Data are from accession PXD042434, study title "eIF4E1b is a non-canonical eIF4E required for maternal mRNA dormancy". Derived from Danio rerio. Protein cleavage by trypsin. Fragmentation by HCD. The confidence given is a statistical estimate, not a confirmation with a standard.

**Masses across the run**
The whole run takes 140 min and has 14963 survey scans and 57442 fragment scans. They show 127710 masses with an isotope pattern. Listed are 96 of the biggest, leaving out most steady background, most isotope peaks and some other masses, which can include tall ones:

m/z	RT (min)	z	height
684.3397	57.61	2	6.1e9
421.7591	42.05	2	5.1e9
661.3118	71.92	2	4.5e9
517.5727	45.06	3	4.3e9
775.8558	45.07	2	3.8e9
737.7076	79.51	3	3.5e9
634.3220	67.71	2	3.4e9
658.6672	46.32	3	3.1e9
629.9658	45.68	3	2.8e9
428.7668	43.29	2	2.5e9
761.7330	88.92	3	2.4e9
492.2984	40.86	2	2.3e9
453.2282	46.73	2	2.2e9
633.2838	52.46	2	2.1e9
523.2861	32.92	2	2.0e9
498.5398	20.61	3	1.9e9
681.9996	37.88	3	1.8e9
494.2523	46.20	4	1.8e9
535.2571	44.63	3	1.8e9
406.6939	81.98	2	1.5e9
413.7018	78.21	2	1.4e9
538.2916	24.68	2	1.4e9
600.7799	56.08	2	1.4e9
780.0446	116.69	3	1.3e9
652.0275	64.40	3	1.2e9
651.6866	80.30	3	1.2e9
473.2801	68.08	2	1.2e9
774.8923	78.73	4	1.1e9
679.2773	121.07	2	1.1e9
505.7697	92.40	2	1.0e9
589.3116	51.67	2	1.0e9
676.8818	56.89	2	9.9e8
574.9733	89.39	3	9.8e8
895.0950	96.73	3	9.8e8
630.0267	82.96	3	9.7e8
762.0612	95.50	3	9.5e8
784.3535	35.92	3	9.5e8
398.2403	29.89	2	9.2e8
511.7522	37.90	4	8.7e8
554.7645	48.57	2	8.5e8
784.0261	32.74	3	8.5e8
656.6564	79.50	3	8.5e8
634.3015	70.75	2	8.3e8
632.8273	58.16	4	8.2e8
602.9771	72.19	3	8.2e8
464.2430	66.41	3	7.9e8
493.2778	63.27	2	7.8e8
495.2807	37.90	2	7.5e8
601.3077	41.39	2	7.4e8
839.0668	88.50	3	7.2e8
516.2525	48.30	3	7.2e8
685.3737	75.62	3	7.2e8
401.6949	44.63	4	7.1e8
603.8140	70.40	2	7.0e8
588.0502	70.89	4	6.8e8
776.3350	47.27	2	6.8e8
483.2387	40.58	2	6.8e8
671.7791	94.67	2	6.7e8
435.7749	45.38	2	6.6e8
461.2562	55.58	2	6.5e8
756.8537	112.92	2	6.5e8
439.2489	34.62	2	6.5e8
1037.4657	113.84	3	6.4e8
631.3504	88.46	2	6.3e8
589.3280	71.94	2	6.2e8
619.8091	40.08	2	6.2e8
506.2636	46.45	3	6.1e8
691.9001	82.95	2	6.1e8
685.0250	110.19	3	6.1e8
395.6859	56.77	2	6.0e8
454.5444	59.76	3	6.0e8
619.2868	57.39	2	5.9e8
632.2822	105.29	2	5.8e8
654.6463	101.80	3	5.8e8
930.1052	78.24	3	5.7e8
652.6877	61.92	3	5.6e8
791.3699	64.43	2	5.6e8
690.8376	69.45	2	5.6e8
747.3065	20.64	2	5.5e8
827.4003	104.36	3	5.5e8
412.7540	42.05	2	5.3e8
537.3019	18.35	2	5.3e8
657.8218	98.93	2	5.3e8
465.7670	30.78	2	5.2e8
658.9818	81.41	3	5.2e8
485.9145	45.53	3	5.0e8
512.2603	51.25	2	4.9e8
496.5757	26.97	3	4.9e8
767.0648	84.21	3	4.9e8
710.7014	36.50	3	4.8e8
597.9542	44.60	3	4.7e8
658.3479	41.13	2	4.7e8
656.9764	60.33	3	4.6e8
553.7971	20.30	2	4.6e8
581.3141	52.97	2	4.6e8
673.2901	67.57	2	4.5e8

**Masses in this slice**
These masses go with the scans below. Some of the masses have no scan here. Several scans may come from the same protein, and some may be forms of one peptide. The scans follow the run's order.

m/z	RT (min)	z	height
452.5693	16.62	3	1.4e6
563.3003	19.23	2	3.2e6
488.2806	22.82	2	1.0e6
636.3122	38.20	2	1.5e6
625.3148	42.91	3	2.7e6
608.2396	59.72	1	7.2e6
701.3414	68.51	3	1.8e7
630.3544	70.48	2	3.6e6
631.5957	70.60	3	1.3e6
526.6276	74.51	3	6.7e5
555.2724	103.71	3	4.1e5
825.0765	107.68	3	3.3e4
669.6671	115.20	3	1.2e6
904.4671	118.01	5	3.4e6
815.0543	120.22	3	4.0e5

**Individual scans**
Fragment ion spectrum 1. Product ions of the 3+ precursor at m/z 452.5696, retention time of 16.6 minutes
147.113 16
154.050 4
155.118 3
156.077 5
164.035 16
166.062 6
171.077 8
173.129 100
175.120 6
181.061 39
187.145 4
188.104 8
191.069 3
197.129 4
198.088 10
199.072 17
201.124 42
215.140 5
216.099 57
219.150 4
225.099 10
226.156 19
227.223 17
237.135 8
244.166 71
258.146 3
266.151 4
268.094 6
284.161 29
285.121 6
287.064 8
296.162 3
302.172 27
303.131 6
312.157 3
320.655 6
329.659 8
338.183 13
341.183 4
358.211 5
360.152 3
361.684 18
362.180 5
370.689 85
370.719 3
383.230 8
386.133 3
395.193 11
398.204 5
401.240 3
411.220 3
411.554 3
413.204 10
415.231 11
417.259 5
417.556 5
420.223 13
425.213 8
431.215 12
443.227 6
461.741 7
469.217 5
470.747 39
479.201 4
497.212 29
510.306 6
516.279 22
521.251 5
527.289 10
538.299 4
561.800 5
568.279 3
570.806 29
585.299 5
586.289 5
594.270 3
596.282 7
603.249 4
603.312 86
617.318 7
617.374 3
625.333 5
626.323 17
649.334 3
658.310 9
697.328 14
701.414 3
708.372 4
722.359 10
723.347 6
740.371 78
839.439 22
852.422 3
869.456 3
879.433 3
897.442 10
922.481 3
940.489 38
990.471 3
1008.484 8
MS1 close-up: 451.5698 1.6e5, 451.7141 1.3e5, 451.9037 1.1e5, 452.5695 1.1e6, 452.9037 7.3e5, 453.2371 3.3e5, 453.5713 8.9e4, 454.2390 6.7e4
Peak assignments:
147.113	y1
244.166	y2
358.211	y3
415.231	y4
516.279	y5
603.312	y6
740.371	y7
370.689	y7++
839.439	y8
420.223	y8++
940.489	y9
470.747	y9++
527.289	y10++
570.806	y11++
216.099	b2
303.131	b3
226.156	y2-H2O
341.183	y3-NH3
585.299	y6-H2O
586.289	y6-NH3
722.359	y7-H2O
723.347	y7-NH3
361.684	y7-H2O++
362.180	y7-NH3++
411.220	y8-H2O++
922.481	y9-H2O
461.741	y9-H2O++
561.800	y11-H2O++
626.323	y12-NH3++
198.088	b2-H2O
199.072	b2-NH3
285.121	b3-H2O
398.204	b4-H2O
188.104	a2
173.129	int. SI-CO
187.145	int. IT-CO
197.129	int. IT-H2O
201.124	int. SI
215.140	int. IT
225.099	int. HS
237.135	int. VH
284.161	int. SIT-H2O
302.172	int. SIT
338.183	int. TVH
360.152	int. STGN
401.240	int. SITV
425.213	int. TVHS
Shortlist:
* SQSITVHSTGNPK - high

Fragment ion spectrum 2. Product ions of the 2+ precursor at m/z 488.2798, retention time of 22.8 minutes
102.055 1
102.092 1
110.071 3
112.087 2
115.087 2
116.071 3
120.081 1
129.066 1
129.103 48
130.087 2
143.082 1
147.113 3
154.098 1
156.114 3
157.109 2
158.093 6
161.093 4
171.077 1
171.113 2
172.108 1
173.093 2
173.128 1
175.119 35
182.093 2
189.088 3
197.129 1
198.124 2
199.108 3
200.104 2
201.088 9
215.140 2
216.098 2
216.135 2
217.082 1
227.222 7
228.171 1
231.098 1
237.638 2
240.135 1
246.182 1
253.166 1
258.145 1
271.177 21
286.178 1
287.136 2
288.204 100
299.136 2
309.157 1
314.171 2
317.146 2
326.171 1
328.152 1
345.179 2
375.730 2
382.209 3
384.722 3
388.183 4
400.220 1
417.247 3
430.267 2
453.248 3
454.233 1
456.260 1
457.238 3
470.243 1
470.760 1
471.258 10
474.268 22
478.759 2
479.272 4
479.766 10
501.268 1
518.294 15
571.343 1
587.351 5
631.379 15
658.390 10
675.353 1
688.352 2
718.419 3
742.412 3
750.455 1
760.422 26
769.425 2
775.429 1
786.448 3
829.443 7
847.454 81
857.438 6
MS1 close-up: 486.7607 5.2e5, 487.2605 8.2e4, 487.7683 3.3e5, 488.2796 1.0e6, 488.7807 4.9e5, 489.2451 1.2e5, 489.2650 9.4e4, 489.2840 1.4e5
Peak assignments: no assignments
Shortlist: no reliable match

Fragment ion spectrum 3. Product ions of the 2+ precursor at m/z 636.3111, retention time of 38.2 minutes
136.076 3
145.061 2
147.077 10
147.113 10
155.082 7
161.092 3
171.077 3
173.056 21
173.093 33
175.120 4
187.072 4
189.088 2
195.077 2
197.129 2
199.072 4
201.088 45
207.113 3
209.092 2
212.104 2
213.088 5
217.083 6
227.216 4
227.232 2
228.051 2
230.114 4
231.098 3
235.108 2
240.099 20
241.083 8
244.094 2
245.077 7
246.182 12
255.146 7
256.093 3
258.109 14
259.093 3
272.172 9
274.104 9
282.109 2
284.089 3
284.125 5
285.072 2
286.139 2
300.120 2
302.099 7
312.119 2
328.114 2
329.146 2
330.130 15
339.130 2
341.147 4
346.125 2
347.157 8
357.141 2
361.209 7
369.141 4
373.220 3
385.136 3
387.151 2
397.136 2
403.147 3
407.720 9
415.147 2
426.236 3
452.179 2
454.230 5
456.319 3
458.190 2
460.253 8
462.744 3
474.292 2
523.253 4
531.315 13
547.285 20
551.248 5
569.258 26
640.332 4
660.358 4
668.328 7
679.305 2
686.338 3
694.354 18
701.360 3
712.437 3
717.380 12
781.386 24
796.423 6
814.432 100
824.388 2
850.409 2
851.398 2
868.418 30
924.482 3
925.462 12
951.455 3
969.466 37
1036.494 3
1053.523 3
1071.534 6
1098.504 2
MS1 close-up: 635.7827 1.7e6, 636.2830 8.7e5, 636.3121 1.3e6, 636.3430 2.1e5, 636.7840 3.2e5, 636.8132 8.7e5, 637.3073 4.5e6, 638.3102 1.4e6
Peak assignments:
147.113	y1
246.182	y2
361.209	y3
474.292	y4
531.315	y5
660.358	y6
717.380	y7
814.432	y8
407.720	y8++
1071.534	y10
201.088	b2
330.130	b3
458.190	b4
796.423	y8-H2O
924.482	y9-H2O
925.462	y9-NH3
462.744	y9-H2O++
1053.523	y10-H2O
312.119	b3-H2O
173.093	a2
244.094	int. GEG
284.125	int. PGE
286.139	int. GLD
341.147	int. PGEG
369.141	int. EEQ-H2O
387.151	int. EEQ
454.230	int. PGEGL
569.258	int. PGEGLD
Shortlist:
* AEEQPGEGLDVK - high

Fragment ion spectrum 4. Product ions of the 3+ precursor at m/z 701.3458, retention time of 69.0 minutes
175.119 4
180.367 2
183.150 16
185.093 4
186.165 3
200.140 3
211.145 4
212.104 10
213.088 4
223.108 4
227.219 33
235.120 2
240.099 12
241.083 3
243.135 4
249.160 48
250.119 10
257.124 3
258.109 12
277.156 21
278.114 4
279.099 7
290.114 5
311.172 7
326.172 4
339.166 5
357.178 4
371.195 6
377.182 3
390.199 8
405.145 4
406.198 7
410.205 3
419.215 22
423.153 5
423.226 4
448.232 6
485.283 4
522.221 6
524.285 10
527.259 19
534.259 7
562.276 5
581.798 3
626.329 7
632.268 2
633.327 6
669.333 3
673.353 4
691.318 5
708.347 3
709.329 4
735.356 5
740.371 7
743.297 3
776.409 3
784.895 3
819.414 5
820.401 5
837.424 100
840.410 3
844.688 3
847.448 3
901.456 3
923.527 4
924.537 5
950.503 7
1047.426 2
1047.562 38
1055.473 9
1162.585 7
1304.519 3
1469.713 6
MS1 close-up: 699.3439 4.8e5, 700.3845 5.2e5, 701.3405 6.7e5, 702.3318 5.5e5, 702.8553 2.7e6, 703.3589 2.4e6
Peak assignments:
390.199	y3
527.259	y4
626.329	y5
740.371	y6
837.424	y7
419.215	y7++
950.503	y8
1047.562	y9
524.285	y9++
1162.585	y10
581.798	y10++
1469.713	y13
735.356	y13++
784.895	y14++
277.156	b2
406.198	b3
534.259	b4
633.327	b5
1055.473	b9
819.414	y7-H2O
820.401	y7-NH3
840.410	y15-NH3++
249.160	a2
183.150	int. PL-CO
185.093	int. DP-CO
211.145	int. PL
212.104	int. PN
213.088	int. DP
240.099	int. EQ-H2O
243.135	int. LE
258.109	int. EQ
279.099	int. YD
311.172	int. PNV
326.172	int. DPL
339.166	int. EQV-H2O
357.178	int. EQV
371.195	int. LEQ
423.153	int. GSYD
423.226	int. DPLP
448.232	int. PNVH
562.276	int. PNVHN
691.318	int. PNVHNE
Shortlist:
* YLEQVGSYDPLPNVHNEK - medium

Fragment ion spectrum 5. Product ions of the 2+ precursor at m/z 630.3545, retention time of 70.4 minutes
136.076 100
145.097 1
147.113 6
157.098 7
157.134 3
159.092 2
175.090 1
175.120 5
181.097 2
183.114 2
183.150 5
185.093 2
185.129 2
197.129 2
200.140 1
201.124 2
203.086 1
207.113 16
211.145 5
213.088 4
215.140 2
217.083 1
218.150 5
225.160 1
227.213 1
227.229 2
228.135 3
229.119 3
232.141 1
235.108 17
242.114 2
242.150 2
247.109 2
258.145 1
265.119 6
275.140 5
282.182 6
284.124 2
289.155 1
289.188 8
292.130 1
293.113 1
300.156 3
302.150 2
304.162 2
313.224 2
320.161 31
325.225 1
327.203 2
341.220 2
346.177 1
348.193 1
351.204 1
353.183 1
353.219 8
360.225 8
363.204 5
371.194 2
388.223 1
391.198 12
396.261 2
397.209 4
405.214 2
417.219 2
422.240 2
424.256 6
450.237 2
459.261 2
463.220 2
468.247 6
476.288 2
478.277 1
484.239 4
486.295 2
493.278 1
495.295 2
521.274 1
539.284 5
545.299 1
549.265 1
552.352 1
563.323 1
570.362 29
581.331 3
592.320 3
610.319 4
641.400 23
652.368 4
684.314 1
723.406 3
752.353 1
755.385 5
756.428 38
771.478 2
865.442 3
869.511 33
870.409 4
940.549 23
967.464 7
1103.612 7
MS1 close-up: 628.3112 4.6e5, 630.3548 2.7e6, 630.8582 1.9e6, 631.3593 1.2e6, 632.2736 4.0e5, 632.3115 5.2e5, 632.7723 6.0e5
Peak assignments:
147.113	y1
218.150	y2
289.188	y3
360.225	y4
570.362	y6
641.400	y7
756.428	y8
869.511	y9
940.549	y10
1103.612	y11
157.098	b2
320.161	b3
391.198	b4
200.140	y2-H2O
201.124	y2-NH3
302.150	b3-H2O
363.204	a4
157.134	int. AL-CO
183.150	int. PL-CO
185.129	int. AL
207.113	int. YA-CO
211.145	int. PL
229.119	int. LD
235.108	int. YA
282.182	int. APL
284.124	int. DAP
300.156	int. ALD
327.203	int. LAAA
348.193	int. YAL
353.219	int. APLA
371.194	int. ALDA
397.209	int. LDAP
424.256	int. PLAAA
463.220	int. YALD
136.076	Imm-Y
Shortlist:
* GVYALDAPLAAAK - high

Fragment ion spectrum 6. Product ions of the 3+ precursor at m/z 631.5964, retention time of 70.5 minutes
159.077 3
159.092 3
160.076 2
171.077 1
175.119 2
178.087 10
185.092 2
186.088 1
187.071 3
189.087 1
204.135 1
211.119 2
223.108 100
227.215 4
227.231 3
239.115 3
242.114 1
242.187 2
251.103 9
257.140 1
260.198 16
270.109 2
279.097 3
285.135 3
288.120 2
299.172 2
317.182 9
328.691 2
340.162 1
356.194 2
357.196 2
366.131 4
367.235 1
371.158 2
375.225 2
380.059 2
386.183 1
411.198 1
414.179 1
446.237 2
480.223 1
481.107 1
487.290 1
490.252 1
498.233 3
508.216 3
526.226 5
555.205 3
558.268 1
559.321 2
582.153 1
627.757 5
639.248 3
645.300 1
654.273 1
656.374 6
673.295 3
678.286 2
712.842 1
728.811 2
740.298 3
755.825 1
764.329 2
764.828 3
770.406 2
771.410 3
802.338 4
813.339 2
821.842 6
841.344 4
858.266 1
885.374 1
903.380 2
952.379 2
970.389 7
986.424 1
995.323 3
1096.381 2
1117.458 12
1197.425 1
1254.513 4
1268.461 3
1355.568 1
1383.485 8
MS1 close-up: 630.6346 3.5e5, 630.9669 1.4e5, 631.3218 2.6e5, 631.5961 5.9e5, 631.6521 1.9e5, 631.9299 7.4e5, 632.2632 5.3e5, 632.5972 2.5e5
Peak assignments:
260.198	y2
375.225	y3
490.252	y4
639.248	y5
740.298	y6
841.344	y7
970.389	y8
1117.458	y9
1355.568	y11
678.286	y11++
728.811	y12++
764.329	y13++
821.842	y14++
903.380	y15++
251.103	b2
366.131	b3
242.187	y2-H2O
952.379	y8-H2O
223.108	a2
159.077	int. DA-CO
187.071	int. DA
211.119	int. TH-CO
239.115	int. TH
257.140	int. HF-CO
270.109	int. DAT-H2O
279.097	int. YD
285.135	int. HF
288.120	int. DAT
340.162	int. TTH
380.059	int. C[+45.9877]DD
386.183	int. THF
411.198	int. ATTH
414.179	int. HFE
481.107	int. TC[+45.9877]DD
764.828	y13++ isotope
Shortlist:
* SYDATTHFETTC[+45.9877]DDIK - fairly high

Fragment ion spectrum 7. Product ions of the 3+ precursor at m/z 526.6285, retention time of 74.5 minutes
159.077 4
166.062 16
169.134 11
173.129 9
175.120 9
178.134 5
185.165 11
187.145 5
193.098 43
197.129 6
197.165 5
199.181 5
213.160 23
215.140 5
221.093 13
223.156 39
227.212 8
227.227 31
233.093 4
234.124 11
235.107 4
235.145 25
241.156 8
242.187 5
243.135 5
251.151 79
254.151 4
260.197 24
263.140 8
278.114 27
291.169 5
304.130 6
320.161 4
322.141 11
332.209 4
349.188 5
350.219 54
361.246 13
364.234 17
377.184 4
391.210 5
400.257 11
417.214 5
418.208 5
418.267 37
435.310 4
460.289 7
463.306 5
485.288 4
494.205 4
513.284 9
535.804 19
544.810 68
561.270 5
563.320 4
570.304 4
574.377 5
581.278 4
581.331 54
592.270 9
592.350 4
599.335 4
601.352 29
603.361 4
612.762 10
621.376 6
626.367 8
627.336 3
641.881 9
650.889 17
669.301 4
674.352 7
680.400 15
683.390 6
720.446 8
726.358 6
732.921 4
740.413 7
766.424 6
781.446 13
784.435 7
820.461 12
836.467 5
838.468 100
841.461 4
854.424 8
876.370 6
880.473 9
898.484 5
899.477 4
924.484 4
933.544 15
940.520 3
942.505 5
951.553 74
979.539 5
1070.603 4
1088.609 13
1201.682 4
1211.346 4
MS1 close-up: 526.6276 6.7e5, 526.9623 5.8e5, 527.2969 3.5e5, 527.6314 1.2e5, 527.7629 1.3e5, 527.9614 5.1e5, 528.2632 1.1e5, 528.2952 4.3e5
Peak assignments:
260.197	y2
361.246	y3
418.267	y4
581.331	y5
291.169	y5++
680.400	y6
781.446	y7
838.468	y8
951.553	y9
1088.609	y10
544.810	y10++
601.352	y11++
650.889	y12++
278.114	b3
377.184	b4
740.413	b7
898.484	b9
242.187	y2-H2O
400.257	y4-H2O
563.320	y5-H2O
820.461	y8-H2O
933.544	y9-H2O
1070.603	y10-H2O
535.804	y10-H2O++
592.350	y11-H2O++
641.881	y12-H2O++
880.473	b9-H2O
979.539	b10-H2O
349.188	a4
159.077	int. GT
185.165	int. VL-CO
187.145	int. TL-CO
193.098	int. GY-CO
197.129	int. TL-H2O
213.160	int. VL
215.140	int. TL
221.093	int. GY
223.156	int. LH-CO
235.145	int. YV-CO
251.151	int. LH
263.140	int. YV
304.130	int. YGT-H2O
320.161	int. GYV
322.141	int. YGT
350.219	int. VLH
364.234	int. LHI
463.306	int. VLHI
513.284	int. YVLH
Shortlist:
* GGYVLHIGTVYGTLK - high

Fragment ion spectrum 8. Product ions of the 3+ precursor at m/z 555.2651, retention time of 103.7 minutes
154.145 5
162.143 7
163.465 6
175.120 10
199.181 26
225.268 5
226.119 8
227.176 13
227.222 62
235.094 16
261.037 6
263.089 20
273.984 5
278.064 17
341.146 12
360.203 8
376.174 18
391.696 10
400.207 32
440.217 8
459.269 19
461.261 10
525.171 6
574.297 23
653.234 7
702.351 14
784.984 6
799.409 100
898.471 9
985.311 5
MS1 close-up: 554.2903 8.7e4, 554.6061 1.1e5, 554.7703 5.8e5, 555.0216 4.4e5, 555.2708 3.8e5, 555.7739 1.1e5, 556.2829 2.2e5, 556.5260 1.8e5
Peak assignments:
175.120	y1
360.203	y3
459.269	y4
574.297	y5
702.351	y6
799.409	y7
400.207	y7++
898.471	y8
227.176	b2
376.174	b3
391.696	y7-NH3++
199.181	a2
226.119	int. PQ
235.094	int. IC[+45.9877]-CO
263.089	int. IC[+45.9877]
278.064	int. C[+45.9877]Q
341.146	int. PQD
440.217	int. VPQD
525.171	int. IC[+45.9877]LC[+45.9877]
Shortlist:
* IIC[+45.9877]LC[+45.9877]QVPQDVANR - fairly high

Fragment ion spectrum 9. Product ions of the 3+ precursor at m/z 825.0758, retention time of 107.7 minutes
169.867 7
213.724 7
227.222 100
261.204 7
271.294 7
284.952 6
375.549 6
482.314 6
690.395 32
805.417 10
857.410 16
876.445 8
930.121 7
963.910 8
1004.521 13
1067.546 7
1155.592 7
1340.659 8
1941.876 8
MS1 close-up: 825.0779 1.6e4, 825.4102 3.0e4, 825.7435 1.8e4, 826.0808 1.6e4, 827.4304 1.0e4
Peak assignments:
690.395	y6
805.417	y7
1004.521	y9
857.410	b8
1067.546	b10
1340.659	b12
Shortlist:
* MRPASWGAPISWEQADPFASLR - fairly high

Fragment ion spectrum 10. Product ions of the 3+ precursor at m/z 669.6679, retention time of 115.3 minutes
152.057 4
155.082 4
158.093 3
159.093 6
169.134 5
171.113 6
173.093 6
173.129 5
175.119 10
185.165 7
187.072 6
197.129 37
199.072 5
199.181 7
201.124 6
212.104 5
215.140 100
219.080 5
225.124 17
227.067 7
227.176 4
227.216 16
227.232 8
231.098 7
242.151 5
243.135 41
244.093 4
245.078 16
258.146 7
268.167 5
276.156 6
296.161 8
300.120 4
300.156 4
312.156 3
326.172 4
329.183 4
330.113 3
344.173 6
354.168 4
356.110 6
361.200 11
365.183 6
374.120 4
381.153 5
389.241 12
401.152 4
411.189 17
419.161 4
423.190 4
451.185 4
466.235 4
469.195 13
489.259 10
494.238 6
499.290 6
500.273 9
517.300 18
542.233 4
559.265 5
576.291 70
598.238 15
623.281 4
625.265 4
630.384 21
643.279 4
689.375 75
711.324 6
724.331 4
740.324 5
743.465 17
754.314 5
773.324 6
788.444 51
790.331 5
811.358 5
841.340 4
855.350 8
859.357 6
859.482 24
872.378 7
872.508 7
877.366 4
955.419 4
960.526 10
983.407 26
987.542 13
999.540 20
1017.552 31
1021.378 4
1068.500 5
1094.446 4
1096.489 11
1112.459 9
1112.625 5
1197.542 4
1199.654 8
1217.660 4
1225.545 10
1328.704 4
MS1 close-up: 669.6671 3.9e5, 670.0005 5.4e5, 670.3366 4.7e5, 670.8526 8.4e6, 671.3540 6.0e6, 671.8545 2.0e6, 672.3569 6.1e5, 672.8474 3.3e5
Peak assignments:
175.119	y1
361.200	y2
489.259	y3
576.291	y4
689.375	y5
788.444	y6
859.482	y7
960.526	y8
1017.552	y9
1217.660	y11
243.135	b2
790.331	b7
877.366	b8
158.093	y1-NH3
344.173	y2-NH3
559.265	y4-NH3
999.540	y9-H2O
500.273	y9-H2O++
1112.625	y10-H2O
1199.654	y11-H2O
1328.704	y12-H2O
225.124	b2-H2O
296.161	b3-H2O
411.189	b4-H2O
542.233	b5-H2O
643.279	b6-H2O
859.357	b8-H2O
215.140	a2
155.082	int. TA-H2O
171.113	int. LG
173.093	int. TA
173.129	int. SL-CO
187.072	int. AD
201.124	int. SL
231.098	int. TE
258.146	int. SLG
300.156	int. IAD
329.183	int. ISQ
419.161	int. ADMT
159.093	Imm-W
Shortlist:
* EIADMTESLGTAVISQWR - high

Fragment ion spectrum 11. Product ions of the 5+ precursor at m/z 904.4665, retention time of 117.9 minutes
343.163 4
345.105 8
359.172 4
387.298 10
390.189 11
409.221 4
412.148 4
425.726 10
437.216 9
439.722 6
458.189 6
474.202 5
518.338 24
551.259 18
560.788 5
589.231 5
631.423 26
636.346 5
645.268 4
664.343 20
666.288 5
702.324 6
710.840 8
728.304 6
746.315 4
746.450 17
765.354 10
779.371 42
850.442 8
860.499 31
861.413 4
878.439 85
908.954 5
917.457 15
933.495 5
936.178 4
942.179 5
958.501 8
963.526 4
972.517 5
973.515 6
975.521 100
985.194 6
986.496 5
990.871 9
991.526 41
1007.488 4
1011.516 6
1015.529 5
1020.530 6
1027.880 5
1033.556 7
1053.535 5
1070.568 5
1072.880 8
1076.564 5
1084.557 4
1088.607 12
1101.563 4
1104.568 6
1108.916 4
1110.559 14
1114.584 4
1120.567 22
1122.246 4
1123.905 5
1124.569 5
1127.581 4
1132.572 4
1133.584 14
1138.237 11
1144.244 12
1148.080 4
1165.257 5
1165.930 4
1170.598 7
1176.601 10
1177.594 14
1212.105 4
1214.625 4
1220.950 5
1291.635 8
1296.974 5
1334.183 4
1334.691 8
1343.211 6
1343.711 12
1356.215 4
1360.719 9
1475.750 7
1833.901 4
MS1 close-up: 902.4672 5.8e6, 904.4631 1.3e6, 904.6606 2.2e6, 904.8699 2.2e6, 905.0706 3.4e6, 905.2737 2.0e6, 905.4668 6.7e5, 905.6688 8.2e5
Peak assignments: no assignments
Shortlist: no reliable match

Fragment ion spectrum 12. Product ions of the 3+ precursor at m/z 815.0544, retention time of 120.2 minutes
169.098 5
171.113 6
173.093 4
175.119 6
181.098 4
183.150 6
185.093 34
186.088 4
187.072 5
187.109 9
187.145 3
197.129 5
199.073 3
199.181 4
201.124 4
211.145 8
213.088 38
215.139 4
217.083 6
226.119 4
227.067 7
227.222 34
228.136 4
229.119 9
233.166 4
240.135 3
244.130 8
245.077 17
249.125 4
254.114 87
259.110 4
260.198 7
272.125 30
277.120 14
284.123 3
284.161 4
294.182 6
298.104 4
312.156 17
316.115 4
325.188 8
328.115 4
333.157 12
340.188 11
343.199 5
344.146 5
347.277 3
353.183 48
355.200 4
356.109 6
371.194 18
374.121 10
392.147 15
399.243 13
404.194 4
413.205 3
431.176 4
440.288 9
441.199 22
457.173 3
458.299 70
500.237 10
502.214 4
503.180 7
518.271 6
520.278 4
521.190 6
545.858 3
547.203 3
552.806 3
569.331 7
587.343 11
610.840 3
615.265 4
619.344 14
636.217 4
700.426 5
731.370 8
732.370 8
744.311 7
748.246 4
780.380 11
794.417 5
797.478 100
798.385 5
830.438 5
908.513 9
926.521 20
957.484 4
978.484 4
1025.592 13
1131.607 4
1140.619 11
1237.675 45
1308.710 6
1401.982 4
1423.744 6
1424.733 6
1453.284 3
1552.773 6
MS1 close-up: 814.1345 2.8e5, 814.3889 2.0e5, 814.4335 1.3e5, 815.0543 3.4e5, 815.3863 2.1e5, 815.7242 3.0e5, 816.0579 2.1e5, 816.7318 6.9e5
Peak assignments:
260.198	y2
458.299	y4
587.343	y5
700.426	y6
797.478	y7
399.243	y7++
926.521	y8
1025.592	y9
1140.619	y10
1237.675	y11
619.344	y11++
1308.710	y12
1423.744	y13
1552.773	y14
185.093	b2
272.125	b3
371.194	b4
500.237	b5
615.265	b6
744.311	b7
440.288	y4-H2O
569.331	y5-H2O
908.513	y8-H2O
254.114	b3-H2O
353.183	b4-H2O
244.130	a3
343.199	a4
169.098	int. AP
183.150	int. PL-CO
187.072	int. DA
187.109	int. SV
187.145	int. TL-CO
197.129	int. TL-H2O
201.124	int. VE-CO
211.145	int. PL
213.088	int. PD
215.139	int. TL
217.083	int. ED-CO
227.067	int. ED-H2O
229.119	int. VE
245.077	int. ED
249.125	int. EF-CO
259.110	int. EF-H2O
277.120	int. EF
284.123	int. DAP
298.104	int. EDA-H2O
312.156	int. PDV
316.115	int. EDA
340.188	int. EPL
344.146	int. VED
356.109	int. EDE-H2O
374.121	int. EDE
392.147	int. DEF
431.176	int. SVED
441.199	int. PDVE
521.190	int. EDEF
Shortlist:
* [Acetyl]-AASVEDEFEDAPDVEPLEPTLK - high

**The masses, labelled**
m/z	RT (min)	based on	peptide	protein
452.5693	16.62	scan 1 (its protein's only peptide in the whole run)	SQSITVHSTGNPK	si:ch211-132g1.3 (rests on one peptide)
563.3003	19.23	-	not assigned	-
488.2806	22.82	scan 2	not assigned	-
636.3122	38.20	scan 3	AEEQPGEGLDVK	ubxn4
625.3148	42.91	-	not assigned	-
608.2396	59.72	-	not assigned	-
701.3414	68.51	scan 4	YLEQVGSYDPLPNVHNEK (uncertain)	-
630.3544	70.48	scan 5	GVYALDAPLAAAK	aars1
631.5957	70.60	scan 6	SYDATTHFETTC[+45.9877]DDIK	gdi2
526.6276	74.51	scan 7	GGYVLHIGTVYGTLK	aars1
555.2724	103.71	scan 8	IIC[+45.9877]LC[+45.9877]QVPQDVANR	aars1
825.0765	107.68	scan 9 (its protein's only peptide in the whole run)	MRPASWGAPISWEQADPFASLR	slc71a1-2 (rests on one peptide)
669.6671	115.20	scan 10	EIADMTESLGTAVISQWR	aars1
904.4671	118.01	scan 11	not assigned	-
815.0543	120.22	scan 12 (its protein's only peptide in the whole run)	[Acetyl]-AASVEDEFEDAPDVEPLEPTLK	get3 (rests on one peptide)

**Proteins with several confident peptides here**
- Scans 5, 7, 8 and 10: 4 peptides of Alanine--tRNA ligase (aars1, Q1LVL3). These scans cover residues 595-609, 690-702, 819-836 and 924-937 of its 991 residues.